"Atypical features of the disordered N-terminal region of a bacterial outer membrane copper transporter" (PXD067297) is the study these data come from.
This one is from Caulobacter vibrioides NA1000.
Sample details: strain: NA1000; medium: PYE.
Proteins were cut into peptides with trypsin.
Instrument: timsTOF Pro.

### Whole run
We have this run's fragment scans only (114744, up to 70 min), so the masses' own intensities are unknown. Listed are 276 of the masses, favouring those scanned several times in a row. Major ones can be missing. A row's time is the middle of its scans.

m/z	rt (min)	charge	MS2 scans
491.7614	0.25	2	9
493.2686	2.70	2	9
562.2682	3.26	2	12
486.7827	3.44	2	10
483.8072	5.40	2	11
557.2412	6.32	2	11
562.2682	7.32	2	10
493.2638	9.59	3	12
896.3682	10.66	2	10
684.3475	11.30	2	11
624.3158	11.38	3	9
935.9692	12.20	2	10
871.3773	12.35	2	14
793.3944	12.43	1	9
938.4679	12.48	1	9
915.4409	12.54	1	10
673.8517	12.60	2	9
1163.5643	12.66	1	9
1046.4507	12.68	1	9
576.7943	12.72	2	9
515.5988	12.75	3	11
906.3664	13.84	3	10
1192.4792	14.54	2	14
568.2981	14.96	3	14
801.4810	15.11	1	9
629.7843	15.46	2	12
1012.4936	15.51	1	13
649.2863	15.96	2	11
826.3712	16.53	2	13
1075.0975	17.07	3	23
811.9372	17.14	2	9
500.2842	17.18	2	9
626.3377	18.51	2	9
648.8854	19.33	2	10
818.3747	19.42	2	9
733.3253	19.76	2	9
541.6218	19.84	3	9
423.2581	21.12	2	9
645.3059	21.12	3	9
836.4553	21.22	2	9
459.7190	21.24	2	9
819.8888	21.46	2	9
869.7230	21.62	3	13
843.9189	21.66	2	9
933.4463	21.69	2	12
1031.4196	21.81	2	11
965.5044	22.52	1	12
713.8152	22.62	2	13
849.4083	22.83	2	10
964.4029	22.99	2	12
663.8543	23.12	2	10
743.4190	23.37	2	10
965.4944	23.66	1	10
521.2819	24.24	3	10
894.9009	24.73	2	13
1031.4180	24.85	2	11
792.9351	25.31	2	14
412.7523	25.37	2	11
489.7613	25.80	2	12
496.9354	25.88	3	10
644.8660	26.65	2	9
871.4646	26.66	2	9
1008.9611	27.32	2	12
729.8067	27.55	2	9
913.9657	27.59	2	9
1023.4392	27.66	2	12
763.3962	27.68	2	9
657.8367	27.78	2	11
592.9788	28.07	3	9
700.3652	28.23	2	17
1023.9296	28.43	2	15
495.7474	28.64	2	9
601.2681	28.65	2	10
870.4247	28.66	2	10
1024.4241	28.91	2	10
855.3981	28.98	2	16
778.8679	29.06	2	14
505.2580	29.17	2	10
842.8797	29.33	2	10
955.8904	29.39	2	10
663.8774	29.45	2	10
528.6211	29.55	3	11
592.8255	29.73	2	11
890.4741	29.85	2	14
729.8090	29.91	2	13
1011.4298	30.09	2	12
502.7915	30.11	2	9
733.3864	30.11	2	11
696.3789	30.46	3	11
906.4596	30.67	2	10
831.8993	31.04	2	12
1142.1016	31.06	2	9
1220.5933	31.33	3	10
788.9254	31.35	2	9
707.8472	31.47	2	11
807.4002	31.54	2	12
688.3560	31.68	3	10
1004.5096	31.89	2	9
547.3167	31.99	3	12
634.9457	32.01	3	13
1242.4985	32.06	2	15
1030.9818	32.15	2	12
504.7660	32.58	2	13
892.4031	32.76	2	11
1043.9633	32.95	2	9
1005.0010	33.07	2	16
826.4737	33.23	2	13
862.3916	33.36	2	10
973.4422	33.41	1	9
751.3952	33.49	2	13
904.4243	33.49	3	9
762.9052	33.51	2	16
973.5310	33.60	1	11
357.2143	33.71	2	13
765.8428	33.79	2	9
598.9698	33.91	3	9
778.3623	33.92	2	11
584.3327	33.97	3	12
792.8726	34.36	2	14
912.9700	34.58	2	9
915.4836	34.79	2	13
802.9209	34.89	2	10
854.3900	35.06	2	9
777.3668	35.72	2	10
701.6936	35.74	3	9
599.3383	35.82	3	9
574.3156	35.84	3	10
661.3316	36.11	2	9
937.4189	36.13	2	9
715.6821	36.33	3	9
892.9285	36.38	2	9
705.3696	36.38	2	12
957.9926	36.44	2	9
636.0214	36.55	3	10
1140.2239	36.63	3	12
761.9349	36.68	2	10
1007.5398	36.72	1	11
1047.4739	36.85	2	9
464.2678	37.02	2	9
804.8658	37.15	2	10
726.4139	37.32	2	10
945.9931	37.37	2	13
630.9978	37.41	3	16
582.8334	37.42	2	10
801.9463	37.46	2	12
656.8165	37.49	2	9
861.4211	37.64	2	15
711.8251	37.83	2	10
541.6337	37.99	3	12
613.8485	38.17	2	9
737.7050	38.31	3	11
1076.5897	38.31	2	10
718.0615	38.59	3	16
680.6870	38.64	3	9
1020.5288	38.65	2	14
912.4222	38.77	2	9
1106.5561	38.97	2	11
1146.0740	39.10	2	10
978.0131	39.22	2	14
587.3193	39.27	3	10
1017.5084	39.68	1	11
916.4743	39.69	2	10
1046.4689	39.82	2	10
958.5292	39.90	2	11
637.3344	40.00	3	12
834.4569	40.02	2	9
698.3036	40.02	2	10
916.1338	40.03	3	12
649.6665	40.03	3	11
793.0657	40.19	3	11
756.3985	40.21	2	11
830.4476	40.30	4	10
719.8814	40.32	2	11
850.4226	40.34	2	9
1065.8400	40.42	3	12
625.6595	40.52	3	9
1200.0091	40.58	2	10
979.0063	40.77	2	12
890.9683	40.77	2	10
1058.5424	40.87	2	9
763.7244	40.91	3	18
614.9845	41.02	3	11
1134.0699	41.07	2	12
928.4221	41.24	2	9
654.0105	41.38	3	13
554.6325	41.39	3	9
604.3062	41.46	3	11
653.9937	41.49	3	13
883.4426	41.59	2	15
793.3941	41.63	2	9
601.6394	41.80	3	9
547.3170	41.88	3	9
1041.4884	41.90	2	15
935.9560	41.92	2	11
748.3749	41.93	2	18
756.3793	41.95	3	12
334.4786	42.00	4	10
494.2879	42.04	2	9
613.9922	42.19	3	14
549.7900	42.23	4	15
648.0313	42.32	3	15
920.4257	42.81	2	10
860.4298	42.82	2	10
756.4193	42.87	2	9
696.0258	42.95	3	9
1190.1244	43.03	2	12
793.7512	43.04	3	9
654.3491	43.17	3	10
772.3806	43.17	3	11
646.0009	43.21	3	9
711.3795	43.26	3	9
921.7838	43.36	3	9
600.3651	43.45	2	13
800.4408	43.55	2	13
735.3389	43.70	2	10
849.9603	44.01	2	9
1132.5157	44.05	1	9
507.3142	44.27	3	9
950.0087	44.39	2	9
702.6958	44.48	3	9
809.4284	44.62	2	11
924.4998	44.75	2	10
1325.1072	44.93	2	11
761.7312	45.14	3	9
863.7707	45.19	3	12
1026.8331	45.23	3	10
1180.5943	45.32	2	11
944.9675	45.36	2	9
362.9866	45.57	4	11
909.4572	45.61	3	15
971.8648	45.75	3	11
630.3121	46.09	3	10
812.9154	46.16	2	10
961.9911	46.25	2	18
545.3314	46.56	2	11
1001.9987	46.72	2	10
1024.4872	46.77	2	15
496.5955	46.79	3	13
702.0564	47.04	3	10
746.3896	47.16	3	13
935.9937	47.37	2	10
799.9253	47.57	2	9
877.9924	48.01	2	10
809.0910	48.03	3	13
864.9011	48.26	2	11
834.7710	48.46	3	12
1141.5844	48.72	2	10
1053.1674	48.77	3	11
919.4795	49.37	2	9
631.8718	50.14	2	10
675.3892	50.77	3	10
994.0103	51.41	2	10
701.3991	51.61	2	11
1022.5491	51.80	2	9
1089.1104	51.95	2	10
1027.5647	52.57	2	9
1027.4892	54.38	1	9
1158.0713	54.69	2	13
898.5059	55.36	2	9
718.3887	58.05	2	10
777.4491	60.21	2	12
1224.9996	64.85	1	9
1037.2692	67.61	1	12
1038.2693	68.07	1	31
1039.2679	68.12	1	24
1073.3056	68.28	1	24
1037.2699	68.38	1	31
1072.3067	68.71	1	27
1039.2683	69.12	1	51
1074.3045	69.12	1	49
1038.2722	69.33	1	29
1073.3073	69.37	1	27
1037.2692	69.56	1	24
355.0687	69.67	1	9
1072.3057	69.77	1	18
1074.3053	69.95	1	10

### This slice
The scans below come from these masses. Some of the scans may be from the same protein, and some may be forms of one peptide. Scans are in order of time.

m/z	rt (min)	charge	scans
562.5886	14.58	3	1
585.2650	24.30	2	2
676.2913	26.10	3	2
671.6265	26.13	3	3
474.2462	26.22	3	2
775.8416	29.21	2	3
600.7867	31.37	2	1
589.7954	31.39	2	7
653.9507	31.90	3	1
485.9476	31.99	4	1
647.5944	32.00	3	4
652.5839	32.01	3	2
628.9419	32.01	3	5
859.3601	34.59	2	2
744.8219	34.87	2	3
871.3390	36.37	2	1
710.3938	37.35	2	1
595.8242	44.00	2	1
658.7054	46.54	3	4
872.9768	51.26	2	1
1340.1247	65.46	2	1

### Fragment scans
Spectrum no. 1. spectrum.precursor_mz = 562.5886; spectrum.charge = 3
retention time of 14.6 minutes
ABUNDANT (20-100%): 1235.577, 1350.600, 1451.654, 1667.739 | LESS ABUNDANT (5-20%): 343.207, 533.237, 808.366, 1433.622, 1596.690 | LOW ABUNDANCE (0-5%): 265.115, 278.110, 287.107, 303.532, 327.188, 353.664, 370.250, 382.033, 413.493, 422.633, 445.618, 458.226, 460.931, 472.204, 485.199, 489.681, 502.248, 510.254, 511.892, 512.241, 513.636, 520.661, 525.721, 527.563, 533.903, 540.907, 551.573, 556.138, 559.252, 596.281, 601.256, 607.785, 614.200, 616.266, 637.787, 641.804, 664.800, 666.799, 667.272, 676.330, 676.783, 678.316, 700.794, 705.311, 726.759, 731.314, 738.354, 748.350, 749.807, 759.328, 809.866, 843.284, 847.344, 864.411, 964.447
Proposed peptide: no reliable match

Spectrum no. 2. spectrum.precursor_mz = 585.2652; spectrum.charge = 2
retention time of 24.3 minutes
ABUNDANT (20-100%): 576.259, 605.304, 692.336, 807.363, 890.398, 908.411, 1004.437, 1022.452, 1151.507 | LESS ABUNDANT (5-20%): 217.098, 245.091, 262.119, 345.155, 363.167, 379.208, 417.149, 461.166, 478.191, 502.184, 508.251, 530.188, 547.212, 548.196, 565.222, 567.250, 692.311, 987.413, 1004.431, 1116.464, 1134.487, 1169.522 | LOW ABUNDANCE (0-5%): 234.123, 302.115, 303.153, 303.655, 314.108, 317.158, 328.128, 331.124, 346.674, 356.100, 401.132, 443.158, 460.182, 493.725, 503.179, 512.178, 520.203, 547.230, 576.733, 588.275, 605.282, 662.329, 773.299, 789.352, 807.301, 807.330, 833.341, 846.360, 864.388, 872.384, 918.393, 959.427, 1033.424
Proposed peptide: FNTDSPEFGR
Assignment confidence: near certain
What each peak is: {"y3": 379.208, "y4": 508.251, "y5": 605.304, "y5++": 303.153, "y6": 692.336, "y6++": 346.674, "y7": 807.363, "y8": 908.411, "y9": 1022.452, "b2": 262.119, "b3": 363.167, "b4": 478.191, "b5": 565.222, "y5-NH3": 588.275, "y7-H2O": 789.352, "y8-H2O": 890.398, "y9-H2O": 1004.437, "b2-NH3": 245.091, "b3-H2O": 345.155, "b4-H2O": 460.182, "b4-NH3": 461.166, "b5-H2O": 547.212, "b5-NH3": 548.196, "a2": 234.123, "prec-H2O++": 576.259, "prec": 1169.522, "int(NTD)": 331.124}

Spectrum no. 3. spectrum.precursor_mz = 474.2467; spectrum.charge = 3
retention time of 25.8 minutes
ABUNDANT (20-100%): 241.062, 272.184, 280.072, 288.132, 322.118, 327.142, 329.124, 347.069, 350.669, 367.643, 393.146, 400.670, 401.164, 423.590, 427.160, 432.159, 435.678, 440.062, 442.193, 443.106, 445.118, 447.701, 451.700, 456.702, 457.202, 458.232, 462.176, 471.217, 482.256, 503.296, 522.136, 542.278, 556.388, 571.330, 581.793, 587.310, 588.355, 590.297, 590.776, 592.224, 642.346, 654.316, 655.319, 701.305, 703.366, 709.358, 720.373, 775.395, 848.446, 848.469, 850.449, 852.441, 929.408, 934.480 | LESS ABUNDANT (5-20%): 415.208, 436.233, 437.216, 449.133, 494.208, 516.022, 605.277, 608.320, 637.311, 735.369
Proposed peptide: AAVPMTFDAAGKNK
Assignment confidence: very likely
What each peak is: {"y6": 588.355, "y7": 703.366, "y8": 850.449, "y11++": 590.297, "y6-NH3": 571.330, "y9-NH3": 934.480, "y11-NH3++": 581.793}

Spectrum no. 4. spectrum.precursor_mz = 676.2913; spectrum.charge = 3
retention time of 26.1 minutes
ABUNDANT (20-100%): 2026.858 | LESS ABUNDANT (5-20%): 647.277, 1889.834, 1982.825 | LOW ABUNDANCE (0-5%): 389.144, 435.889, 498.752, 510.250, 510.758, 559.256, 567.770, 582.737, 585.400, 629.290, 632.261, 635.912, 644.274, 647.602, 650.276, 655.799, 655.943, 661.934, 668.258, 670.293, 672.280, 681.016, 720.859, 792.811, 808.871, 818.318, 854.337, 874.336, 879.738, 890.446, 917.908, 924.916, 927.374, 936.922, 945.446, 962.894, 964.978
Proposed peptide: VGFAYTDTDRENYNPAR with a calcium ion in place of two protons (+37.947 Da) (unlocalised)
Assignment confidence: toss-up
What each peak is: {"y8++": 510.250, "y9++": 567.770, "b10++": 582.737, "y9-NH3++": 559.256, "y13-NH3++": 818.318, "y15-NH3++": 927.374, "prec-H2O+++": 670.293, "prec": 2026.858}

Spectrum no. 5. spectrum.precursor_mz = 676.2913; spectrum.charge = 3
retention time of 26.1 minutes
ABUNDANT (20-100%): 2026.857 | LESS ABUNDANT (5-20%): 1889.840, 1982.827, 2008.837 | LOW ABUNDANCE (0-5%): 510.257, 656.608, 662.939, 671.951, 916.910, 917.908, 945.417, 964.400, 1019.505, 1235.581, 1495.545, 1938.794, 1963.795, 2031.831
Proposed peptide: unassigned

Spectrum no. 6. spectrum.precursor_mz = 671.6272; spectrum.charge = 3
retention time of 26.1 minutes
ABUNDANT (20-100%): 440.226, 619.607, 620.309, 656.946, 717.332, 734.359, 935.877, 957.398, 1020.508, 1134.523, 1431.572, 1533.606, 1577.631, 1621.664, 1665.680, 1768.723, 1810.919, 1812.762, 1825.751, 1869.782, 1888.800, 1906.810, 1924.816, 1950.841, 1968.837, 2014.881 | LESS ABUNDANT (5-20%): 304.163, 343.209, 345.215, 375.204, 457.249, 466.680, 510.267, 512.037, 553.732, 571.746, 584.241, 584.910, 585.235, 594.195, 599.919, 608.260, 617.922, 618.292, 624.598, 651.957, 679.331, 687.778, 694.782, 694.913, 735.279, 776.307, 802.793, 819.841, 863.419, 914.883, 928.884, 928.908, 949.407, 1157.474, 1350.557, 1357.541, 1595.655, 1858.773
Proposed peptide: VGFAYTDTDRENYNPAR, carrying an aluminium ion in place of three protons (+23.958 Da) at an undetermined site
Assignment confidence: very likely
What each peak is: {"y3": 343.209, "y4": 457.249, "y5": 620.309, "y6": 734.359, "y9": 1134.523, "y10++": 618.292, "y11++": 687.778, "y13++": 819.841, "y15++": 928.884, "y16++": 957.398, "b3": 304.163, "b4": 375.204, "y4-NH3": 440.226, "y6-NH3": 717.332, "y11-NH3": 1357.541, "y13-NH3": 1621.664}

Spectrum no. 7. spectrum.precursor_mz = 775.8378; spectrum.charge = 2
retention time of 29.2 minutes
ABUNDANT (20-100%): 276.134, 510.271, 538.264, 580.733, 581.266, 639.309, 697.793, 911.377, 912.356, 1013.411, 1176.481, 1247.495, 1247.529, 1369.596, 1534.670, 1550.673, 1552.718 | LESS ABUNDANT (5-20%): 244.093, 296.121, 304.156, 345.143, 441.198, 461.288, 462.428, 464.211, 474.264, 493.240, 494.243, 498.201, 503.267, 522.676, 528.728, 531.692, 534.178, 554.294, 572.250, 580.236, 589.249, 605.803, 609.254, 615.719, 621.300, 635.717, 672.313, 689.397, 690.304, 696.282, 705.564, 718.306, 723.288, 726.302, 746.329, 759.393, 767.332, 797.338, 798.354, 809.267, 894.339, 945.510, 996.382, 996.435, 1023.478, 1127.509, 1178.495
Proposed peptide: VGFAYTDTDRENY
Assignment confidence: near certain
What each peak is: {"y2": 296.121, "y4": 581.266, "y6": 797.338, "y7": 912.356, "y8": 1013.411, "y9": 1176.481, "y11++": 697.793, "y12++": 726.302, "b5": 538.264, "b6": 639.309, "b12": 1369.596, "y8-NH3": 996.382, "y8-H2O++": 498.201, "b6-H2O": 621.300, "a5": 510.271, "prec-NH3++": 767.332, "prec": 1550.673, "int(GFA)": 276.134}

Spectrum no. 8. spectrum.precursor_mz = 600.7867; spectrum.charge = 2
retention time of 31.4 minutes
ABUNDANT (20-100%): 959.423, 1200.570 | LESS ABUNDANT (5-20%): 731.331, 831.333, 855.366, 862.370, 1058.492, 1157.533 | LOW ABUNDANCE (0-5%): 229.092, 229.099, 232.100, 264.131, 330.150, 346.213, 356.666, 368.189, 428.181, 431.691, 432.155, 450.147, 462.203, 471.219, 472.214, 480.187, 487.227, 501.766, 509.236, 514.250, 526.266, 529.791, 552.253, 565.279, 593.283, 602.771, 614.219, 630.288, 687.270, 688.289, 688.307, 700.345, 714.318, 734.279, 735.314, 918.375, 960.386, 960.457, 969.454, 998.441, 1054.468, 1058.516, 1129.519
Proposed peptide: AAVPMTFDAAGK + a sodium ion in place of a proton (+21.982 Da) (site open)
Assignment confidence: very likely
What each peak is: {"y4": 346.213, "y6": 630.288, "y7": 731.331, "y8": 862.370, "y8++": 431.691, "y9": 959.423, "y10": 1058.492, "y11": 1129.519, "y11++": 565.279, "b8": 855.366, "b11": 1054.468, "y7-NH3": 714.318, "y9-H2O++": 471.219, "b7-H2O": 700.345, "prec": 1200.570, "int(PM)": 229.099, "int(PMT)": 330.150, "int(PMTFD[Cation:Na])": 614.219}

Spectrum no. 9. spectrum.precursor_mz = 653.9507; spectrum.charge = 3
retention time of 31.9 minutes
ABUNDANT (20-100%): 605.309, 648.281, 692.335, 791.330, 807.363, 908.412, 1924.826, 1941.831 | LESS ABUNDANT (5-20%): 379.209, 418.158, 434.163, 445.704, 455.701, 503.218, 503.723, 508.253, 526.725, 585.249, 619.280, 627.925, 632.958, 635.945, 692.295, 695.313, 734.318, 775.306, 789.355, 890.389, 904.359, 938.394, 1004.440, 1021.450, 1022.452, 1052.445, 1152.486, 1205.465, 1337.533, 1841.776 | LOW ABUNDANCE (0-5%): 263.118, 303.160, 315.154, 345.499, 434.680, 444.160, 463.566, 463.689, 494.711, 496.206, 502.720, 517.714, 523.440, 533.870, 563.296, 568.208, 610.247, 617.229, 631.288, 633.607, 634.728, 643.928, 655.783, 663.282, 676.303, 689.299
Against scan 2, this peptide measures about 790.31 Da heavier. The peaks in common include scan 2's y3, y4, y5, y5++, y6, y7, y8 and y9. Moved by the same mass: scan 2's b2 to 1052.445 (b9 here).
Proposed peptide: GK[Carbamidomethyl]NDFDGFNTDSPEFGR
Assignment confidence: likely
What each peak is: {"y3": 379.209, "y4": 508.253, "y5": 605.309, "y5++": 303.160, "y6": 692.335, "y7": 807.363, "y8": 908.412, "y9": 1022.452, "b5": 619.280, "b6": 734.318, "b7": 791.330, "b8": 938.394, "b9": 1052.445, "b9++": 526.725, "y7-H2O": 789.355, "y8-H2O": 890.389, "y8-H2O++": 445.704, "y9-H2O": 1004.440, "y9-H2O++": 502.720, "y9-NH3++": 503.218, "y10-NH3": 1152.486, "b9-H2O++": 517.714, "b12-H2O": 1337.533, "prec-NH3+++": 648.281, "int(NTDS)": 418.158}

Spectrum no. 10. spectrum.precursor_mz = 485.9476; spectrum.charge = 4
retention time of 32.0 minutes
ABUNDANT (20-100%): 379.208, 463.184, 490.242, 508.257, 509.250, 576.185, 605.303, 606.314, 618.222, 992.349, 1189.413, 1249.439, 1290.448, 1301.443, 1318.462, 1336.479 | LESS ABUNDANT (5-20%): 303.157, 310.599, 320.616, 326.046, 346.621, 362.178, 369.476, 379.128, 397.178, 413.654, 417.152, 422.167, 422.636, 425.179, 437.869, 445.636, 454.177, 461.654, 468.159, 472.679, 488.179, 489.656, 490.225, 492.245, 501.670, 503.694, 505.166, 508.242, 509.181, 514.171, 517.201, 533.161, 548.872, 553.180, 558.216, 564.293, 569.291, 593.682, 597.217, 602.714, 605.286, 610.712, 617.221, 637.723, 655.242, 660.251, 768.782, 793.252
Proposed peptide: GKNDFDGFNTDSPEFGR + a calcium ion in place of two protons (+37.947 Da) (site open)
Assignment confidence: toss-up
What each peak is: {"y3": 379.208, "y4": 508.257, "y5": 605.303, "y5++": 303.157, "b11": 1249.439, "b12": 1336.479, "y3-NH3": 362.178, "y4-H2O": 490.242, "b4-H2O": 397.178, "b12-H2O": 1318.462}

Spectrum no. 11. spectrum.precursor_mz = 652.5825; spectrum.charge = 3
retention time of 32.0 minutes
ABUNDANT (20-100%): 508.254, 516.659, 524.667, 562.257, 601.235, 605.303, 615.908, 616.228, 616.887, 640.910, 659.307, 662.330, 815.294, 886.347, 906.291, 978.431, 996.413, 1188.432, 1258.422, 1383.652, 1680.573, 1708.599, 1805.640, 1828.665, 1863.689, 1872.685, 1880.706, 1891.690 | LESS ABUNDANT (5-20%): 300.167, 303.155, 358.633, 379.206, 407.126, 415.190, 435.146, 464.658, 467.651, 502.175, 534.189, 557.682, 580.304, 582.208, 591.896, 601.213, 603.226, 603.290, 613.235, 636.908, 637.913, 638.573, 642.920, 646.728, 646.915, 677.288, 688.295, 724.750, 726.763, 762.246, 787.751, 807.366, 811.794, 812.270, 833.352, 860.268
Against scan 2, the neutral mass is about 786.21 Da heavier. Recurring here: scan 2's y3, y4, y5, y5++ and y7.
Proposed peptide: GKNDFDGFNTDSPEFGR plus an iron(III) ion in place of three protons (+52.911 Da), site not determined
Assignment confidence: very likely
What each peak is: {"y3": 379.206, "y4": 508.254, "y5": 605.303, "y5++": 303.155, "y7": 807.366, "b3": 300.167, "b4": 415.190, "b5": 562.257, "b8++": 467.651, "b9++": 524.667, "b13++": 724.750, "y16-H2O": 1880.706, "prec-NH3+++": 646.915}

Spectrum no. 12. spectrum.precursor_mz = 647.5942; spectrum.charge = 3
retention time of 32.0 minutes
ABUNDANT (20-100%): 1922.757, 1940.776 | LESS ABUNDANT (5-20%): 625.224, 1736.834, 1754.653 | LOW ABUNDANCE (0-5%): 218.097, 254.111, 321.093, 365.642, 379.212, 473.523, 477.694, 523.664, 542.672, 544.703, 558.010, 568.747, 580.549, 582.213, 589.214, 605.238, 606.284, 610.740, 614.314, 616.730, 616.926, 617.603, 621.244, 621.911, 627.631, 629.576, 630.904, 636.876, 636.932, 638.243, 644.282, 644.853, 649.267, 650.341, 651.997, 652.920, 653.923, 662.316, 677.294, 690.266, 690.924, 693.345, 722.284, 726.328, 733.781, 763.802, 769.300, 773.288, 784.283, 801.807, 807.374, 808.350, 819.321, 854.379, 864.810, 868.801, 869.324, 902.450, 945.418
Proposed peptide: GKNDFDGFNTDSPEFGR with a calcium ion in place of two protons (+37.947 Da) (unlocalised)
Assignment confidence: toss-up
What each peak is: {"y3": 379.212, "y12++": 690.266, "y13++": 763.802, "b6": 677.294, "b11++": 625.224, "b14-NH3++": 773.288, "prec": 1940.776}

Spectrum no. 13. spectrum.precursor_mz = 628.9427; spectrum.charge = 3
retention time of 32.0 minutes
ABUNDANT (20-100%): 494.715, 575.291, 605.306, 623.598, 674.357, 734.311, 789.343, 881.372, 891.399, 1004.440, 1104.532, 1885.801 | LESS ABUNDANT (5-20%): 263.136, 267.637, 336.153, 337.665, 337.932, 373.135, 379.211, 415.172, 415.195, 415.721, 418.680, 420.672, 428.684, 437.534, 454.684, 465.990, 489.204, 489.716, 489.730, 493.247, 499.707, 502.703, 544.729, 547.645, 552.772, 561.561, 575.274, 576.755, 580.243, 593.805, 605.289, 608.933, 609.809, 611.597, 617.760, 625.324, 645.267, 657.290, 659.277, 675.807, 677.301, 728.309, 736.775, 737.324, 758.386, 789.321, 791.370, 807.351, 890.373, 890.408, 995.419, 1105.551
Relative to scan 11, this peptide measures about 70.92 Da lighter. Shared peaks include that scan's b4, y3 and y5.
Proposed peptide: GKNDFDGFNTDS[Dehydrated]PEFGR
Assignment confidence: likely
Competing matches: GKNDFDGFNTD[Dehydrated]SPEFGR, long shot; GKNDFDGFNT[Dehydrated]DSPEFGR, long shot
The peaks do not settle the modification site.
What each peak is (top candidate): {"y3": 379.211, "y5": 605.306, "y6++": 337.665, "y7": 789.343, "y8": 890.408, "y9": 1004.440, "b4": 415.195, "b6": 677.301, "b7": 734.311, "b8": 881.372, "b9": 995.419, "y6-NH3": 657.290, "b6-H2O": 659.277, "b9-H2O++": 489.204}

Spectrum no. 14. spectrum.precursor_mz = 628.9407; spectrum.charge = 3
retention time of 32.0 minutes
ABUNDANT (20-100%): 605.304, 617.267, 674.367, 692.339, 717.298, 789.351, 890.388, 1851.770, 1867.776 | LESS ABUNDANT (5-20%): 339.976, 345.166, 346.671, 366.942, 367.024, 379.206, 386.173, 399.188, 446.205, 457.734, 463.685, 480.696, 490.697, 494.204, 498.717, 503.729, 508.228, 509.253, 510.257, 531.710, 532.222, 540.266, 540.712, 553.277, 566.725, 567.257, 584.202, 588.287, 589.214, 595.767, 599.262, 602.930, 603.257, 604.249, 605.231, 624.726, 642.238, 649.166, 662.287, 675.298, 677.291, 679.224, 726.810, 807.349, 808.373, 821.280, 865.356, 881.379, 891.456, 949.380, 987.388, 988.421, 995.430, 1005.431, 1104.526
Compared with scan 2, the neutral mass is about 715.28 Da heavier. The peaks in common include that scan's y3, y5, y6 and y6++.
Proposed peptide: GKNDFDGFNTD[Dehydrated]SPEFGR
Assignment confidence: likely
Competing matches: GKNDFDGFNT[Dehydrated]DSPEFGR, long shot
The peaks do not settle the modification site.
What each peak is (top candidate): {"y3": 379.206, "y5": 605.304, "y6": 692.339, "y6++": 346.671, "y7": 789.351, "y8": 890.388, "y12++": 662.287, "b6": 677.291, "b8": 881.379, "b9": 995.430, "y5-NH3": 588.287, "y6-NH3": 675.298, "y7-H2O++": 386.173, "y9-NH3++": 494.204, "y10-H2O++": 567.257, "y11-H2O++": 595.767, "y13-H2O++": 726.810, "b7-NH3": 717.298}

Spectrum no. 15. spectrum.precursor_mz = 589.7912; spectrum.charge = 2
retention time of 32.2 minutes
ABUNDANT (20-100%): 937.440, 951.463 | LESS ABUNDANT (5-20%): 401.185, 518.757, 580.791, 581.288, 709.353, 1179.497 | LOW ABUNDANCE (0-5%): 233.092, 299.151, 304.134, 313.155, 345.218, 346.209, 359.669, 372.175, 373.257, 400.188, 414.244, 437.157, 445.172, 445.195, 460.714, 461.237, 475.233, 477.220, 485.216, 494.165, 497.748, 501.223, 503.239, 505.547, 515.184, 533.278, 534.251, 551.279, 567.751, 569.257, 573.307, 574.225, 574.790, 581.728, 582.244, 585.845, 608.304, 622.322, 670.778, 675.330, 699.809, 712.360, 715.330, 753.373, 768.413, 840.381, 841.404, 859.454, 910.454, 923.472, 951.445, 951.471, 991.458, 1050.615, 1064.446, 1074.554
Relative to scan 8, the neutral mass is about 21.99 Da lighter. Recurring here: that scan's y4. Shifted by that mass: scan 8's y6 to 608.304, y7 to 709.353, y8 to 840.381, y9 to 937.440.
Proposed peptide: AAVPMTFDAAGK
Assignment confidence: very likely
What each peak is: {"y4": 346.209, "y5": 461.237, "y6": 608.304, "y7": 709.353, "y8": 840.381, "y9": 937.440, "y10++": 518.757, "y9-NH3++": 460.714, "prec-H2O++": 580.791, "prec-NH3++": 581.288, "int(PMTF)": 477.220}

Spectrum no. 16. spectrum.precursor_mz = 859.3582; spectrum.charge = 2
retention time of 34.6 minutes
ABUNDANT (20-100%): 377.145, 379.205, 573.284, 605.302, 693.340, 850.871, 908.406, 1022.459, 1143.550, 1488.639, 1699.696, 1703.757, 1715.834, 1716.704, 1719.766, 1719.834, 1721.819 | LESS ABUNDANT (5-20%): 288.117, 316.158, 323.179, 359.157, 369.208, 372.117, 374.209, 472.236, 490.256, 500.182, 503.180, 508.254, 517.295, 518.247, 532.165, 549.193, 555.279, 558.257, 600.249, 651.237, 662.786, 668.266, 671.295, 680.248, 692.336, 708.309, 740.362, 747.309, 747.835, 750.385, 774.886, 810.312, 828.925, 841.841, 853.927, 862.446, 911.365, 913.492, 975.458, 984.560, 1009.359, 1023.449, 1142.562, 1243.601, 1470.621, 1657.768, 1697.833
Compared with scan 2, this peptide measures about 548.19 Da heavier. Recurring here: scan 2's y3, y4, y5, y6, y8 and y9. Shifted by that mass: that scan's b2 to 810.312 (b7 here), b3 to 911.365 (b8 here).
Proposed peptide: NDFDGFNTDSPEFGR
Assignment confidence: near certain
What each peak is: {"y3": 379.205, "y4": 508.254, "y5": 605.302, "y6": 692.336, "y8": 908.406, "y9": 1022.459, "y12++": 671.295, "y13": 1488.639, "b3": 377.145, "b5": 549.193, "b7": 810.312, "b8": 911.365, "y12-NH3++": 662.786, "y13-H2O": 1470.621, "b5-NH3": 532.165, "b9-NH3": 1009.359}
Likely also present: SEAALTPAFEEPEAPR, 2+, precursor 857.92. Ions: b3 288.117, b4 359.157, b6 573.284, y11 1243.601

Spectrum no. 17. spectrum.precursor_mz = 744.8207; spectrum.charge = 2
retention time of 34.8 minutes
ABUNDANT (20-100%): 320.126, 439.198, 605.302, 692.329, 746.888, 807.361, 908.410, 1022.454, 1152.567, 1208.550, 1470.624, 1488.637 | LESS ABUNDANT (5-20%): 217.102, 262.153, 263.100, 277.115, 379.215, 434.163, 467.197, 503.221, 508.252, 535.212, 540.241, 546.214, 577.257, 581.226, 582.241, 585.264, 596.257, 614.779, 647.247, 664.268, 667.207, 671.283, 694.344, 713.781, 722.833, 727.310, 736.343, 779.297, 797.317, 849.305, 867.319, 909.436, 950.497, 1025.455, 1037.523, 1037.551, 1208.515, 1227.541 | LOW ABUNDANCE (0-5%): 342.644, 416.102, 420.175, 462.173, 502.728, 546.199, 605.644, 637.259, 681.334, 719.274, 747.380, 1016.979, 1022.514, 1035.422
Against scan 16, this peptide measures about 229.08 Da lighter. Recurring here: scan 16's y3, y4, y5, y6, y8, y9 and y12++. Moved by the same mass: that scan's b5 to 320.126 (b3 here), b7 to 581.226 (b5 here).
Proposed peptide: FDGFNTDSPEFGR
Assignment confidence: near certain
What each peak is: {"y3": 379.215, "y4": 508.252, "y5": 605.302, "y6": 692.329, "y7": 807.361, "y8": 908.410, "y9": 1022.454, "y10++": 585.264, "y12++": 671.283, "b2": 263.100, "b3": 320.126, "b4": 467.197, "b5": 581.226, "b7": 797.317, "y9-H2O++": 502.728, "y9-NH3++": 503.221, "y11-H2O": 1208.550, "b6-H2O": 664.268, "b7-H2O": 779.297, "b8-NH3": 867.319, "a4": 439.198, "prec": 1488.637, "int(DGFN)": 434.163}

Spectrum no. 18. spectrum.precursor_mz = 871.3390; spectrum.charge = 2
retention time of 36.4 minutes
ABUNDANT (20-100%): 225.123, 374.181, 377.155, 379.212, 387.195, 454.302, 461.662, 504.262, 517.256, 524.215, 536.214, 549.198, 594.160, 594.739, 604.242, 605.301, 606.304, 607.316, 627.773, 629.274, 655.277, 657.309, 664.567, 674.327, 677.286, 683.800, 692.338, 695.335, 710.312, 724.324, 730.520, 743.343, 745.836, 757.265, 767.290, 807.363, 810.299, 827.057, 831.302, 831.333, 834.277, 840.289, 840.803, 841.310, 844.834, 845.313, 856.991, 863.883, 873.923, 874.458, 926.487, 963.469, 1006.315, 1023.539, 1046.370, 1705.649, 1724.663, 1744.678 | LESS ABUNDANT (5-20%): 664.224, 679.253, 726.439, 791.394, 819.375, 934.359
Proposed peptide: NDFDGFNTDSPEFGR with an aluminium ion in place of three protons (+23.958 Da); the site is not settled
Assignment confidence: toss-up
What each peak is: {"y3": 379.212, "y5": 605.301, "y6": 692.338, "y7": 831.333, "b5": 549.198, "b7": 810.299, "y6-H2O": 674.327, "b6-NH3": 679.253}

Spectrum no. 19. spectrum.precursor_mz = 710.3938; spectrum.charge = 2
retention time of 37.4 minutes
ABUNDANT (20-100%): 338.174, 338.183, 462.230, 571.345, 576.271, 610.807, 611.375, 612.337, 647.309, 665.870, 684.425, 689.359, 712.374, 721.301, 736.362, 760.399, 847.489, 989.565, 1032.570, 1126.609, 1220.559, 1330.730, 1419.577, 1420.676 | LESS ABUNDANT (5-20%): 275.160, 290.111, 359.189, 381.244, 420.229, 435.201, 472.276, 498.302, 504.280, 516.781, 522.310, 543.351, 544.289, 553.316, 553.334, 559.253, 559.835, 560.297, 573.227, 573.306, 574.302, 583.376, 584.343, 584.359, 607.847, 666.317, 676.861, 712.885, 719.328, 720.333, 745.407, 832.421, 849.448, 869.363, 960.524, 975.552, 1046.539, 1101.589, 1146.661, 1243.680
Proposed peptide: TKELVIYQGLNAA
Assignment confidence: near certain
What each peak is: {"y6": 573.306, "y7": 736.362, "y8": 849.448, "b3": 359.189, "b4": 472.276, "b5": 571.345, "b6": 684.425, "b7": 847.489, "b8": 975.552, "b9": 1032.570, "b9++": 516.781, "b12": 1330.730, "b12++": 665.870, "y7-NH3": 719.328, "y8-NH3": 832.421, "b5-H2O": 553.334, "a5": 543.351, "int(IYQG)": 462.230, "int(VIYQ)": 504.280}

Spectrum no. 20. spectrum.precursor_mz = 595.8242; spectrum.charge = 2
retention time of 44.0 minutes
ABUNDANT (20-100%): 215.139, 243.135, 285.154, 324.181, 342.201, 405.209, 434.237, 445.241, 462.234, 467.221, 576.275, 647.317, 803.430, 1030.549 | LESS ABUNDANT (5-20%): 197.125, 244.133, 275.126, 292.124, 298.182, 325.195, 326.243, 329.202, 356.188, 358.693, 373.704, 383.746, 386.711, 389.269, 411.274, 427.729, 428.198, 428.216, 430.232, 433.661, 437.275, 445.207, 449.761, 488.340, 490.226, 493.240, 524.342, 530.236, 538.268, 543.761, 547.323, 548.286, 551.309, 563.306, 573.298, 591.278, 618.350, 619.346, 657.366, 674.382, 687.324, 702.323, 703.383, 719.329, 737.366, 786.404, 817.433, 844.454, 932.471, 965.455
Relative to scan 19, the neutral mass is about 229.14 Da lighter. Shared peaks include that scan's y6. Shifted by that mass: that scan's b4 to 243.135 (b2 here), b5 to 342.201 (b3 here), b7 to 618.350 (b5 here), b9 to 803.430 (b7 here).
Proposed peptide: ELVIYQGLNAA
Assignment confidence: near certain
What each peak is: {"y5": 445.241, "y6": 573.298, "b2": 243.135, "b3": 342.201, "b5": 618.350, "b7": 803.430, "b9": 1030.549, "y5-NH3": 428.216, "y7-NH3": 719.329, "b4-H2O": 437.275, "b7-NH3": 786.404, "a2": 215.139, "int(GLN)": 285.154, "int(LVI)": 326.243, "int(IYQG)": 462.234}

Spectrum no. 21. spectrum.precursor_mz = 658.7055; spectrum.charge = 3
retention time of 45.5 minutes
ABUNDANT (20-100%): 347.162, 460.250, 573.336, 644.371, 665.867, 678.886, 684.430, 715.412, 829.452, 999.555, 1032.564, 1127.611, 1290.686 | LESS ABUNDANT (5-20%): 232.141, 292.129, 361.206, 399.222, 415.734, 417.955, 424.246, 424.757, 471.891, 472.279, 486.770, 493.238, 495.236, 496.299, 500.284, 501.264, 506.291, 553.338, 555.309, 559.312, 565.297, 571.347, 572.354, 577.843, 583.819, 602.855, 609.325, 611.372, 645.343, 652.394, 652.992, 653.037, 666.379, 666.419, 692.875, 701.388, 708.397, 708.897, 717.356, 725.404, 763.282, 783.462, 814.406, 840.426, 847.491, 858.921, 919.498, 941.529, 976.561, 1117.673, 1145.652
Compared with scan 19, this peptide measures about 554.32 Da heavier. The peaks in common include that scan's b4, b5, b6, b7, b9 and b12++. Shifted by that mass: that scan's y6 to 1127.611 (y11 here), y7 to 1290.686 (y12 here).
Proposed peptide: TKELVIYQGLNAALLDGR
Assignment confidence: near certain
What each peak is: {"y2": 232.141, "y3": 347.162, "y4": 460.250, "y5": 573.336, "y6": 644.371, "y7": 715.412, "y8": 829.452, "y10": 999.555, "y10++": 500.284, "y11": 1127.611, "y12": 1290.686, "b4": 472.279, "b5": 571.347, "b6": 684.430, "b7": 847.491, "b7++": 424.246, "b9": 1032.564, "b10": 1145.652, "b12++": 665.867, "b13++": 701.388, "y11-H2O++": 555.309, "b5-H2O": 553.338, "b6-H2O": 666.419, "b7-NH3++": 415.734, "b13-NH3++": 692.875, "prec-NH3+++": 653.037, "int(YQ)": 292.129, "int(LLDG)": 399.222}

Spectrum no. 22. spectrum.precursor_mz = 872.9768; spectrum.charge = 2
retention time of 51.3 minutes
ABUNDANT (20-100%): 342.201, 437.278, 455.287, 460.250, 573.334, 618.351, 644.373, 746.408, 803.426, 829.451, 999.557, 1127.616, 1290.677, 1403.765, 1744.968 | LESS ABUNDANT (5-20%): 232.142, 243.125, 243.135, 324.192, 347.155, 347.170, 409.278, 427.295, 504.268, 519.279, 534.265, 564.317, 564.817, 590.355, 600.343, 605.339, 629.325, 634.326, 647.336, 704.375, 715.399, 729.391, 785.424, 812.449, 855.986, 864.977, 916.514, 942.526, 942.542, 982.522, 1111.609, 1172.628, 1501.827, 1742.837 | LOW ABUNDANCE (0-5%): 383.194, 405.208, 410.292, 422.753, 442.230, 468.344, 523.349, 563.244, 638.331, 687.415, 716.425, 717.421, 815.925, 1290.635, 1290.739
Relative to scan 21, the neutral mass is about 229.16 Da lighter. Shared peaks include scan 21's y3, y4, y5, y6, y8, y10, y11 and y12. Moved by the same mass: scan 21's b5 to 342.201 (b3 here), b9 to 803.426 (b7 here), b10 to 916.514 (b8 here).
Proposed peptide: ELVIYQGLNAALLDGR
Assignment confidence: very likely
What each peak is: {"y2": 232.142, "y3": 347.170, "y4": 460.250, "y5": 573.334, "y6": 644.373, "y8": 829.451, "y9": 942.542, "y10": 999.557, "y11": 1127.616, "y11++": 564.317, "y12": 1290.677, "y13": 1403.765, "b2": 243.135, "b3": 342.201, "b4": 455.287, "b5": 618.351, "b6": 746.408, "b7": 803.426, "b8": 916.514, "b11": 1172.628, "y10-NH3": 982.522, "b3-H2O": 324.192, "b4-H2O": 437.278, "b5-H2O": 600.343, "b6-NH3": 729.391, "b7-H2O": 785.424, "a5": 590.355, "prec": 1744.968, "y11++ isotope": 564.817}

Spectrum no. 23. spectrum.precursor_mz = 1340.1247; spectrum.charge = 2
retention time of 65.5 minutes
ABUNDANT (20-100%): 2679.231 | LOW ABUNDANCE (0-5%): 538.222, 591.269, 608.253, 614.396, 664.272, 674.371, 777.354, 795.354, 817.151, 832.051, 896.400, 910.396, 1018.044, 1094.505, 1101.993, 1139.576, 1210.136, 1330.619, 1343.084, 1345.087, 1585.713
Proposed peptide: WEYQGVFAITETWTATFGAESER
Assignment confidence: very likely
What each peak is: {"y5": 591.269, "y7": 795.354, "y8": 896.400, "y14": 1585.713, "b5": 664.272, "b7": 910.396, "b9": 1094.505, "y7-H2O": 777.354}

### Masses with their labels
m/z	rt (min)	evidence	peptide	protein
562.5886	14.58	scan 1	no label	-
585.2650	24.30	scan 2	FNTDSPEFGR	Vitamin B12 receptor (A0A0H3C7I0)
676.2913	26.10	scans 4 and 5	VGFAYTDTDRENYNPAR plus a calcium ion in place of two protons (+37.947 Da), site not determined (only a guess)	Vitamin B12 receptor (A0A0H3C7I0), if the peptide is right
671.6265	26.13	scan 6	VGFAYTDTDRENYNPAR + an aluminium ion in place of three protons (+23.958 Da) (site open)	Vitamin B12 receptor (A0A0H3C7I0)
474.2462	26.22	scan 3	AAVPMTFDAAGKNK	Vitamin B12 receptor (A0A0H3C7I0)
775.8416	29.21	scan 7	VGFAYTDTDRENY	Vitamin B12 receptor (A0A0H3C7I0)
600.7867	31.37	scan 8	AAVPMTFDAAGK and a sodium ion in place of a proton (+21.982 Da), position not fixed by the fragments	Vitamin B12 receptor (A0A0H3C7I0)
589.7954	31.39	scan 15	AAVPMTFDAAGK	Vitamin B12 receptor (A0A0H3C7I0)
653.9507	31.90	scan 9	GK[Carbamidomethyl]NDFDGFNTDSPEFGR (uncertain)	Vitamin B12 receptor (A0A0H3C7I0), if the peptide is right
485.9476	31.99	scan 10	GKNDFDGFNTDSPEFGR plus a calcium ion in place of two protons (+37.947 Da), site not determined (only a guess)	Vitamin B12 receptor (A0A0H3C7I0), if the peptide is right
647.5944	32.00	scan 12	GKNDFDGFNTDSPEFGR and a calcium ion in place of two protons (+37.947 Da), position not fixed by the fragments (only a guess)	Vitamin B12 receptor (A0A0H3C7I0), if the peptide is right
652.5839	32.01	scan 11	GKNDFDGFNTDSPEFGR + an iron(III) ion in place of three protons (+52.911 Da) (site open)	Vitamin B12 receptor (A0A0H3C7I0)
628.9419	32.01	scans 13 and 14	GKNDFDGFNTDS[Dehydrated]PEFGR (site uncertain)	Vitamin B12 receptor (A0A0H3C7I0)
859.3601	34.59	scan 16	NDFDGFNTDSPEFGR	Vitamin B12 receptor (A0A0H3C7I0)
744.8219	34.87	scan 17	FDGFNTDSPEFGR	Vitamin B12 receptor (A0A0H3C7I0)
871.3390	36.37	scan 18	NDFDGFNTDSPEFGR plus an aluminium ion in place of three protons (+23.958 Da), site not determined (only a guess)	Vitamin B12 receptor (A0A0H3C7I0), if the peptide is right
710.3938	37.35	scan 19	TKELVIYQGLNAA	Vitamin B12 receptor (A0A0H3C7I0)
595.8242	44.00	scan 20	ELVIYQGLNAA	Vitamin B12 receptor (A0A0H3C7I0)
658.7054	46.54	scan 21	TKELVIYQGLNAALLDGR	Vitamin B12 receptor (A0A0H3C7I0)
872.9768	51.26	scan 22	ELVIYQGLNAALLDGR	Vitamin B12 receptor (A0A0H3C7I0)
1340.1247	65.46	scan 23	WEYQGVFAITETWTATFGAESER	Vitamin B12 receptor (A0A0H3C7I0)

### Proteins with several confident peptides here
- Scans 2, 3, 6, 7, 8, 11, 13, 14, 15, 16, 17, 19, 20, 21, 22 and 23: 13 peptides of Vitamin B12 receptor (CCNA_01826, A0A0H3C7I0). These scans cover residues 256-290, 295-325 and 327-349 of its 650 residues. Scans 4, 9, 10, 12 and 18 may belong here too.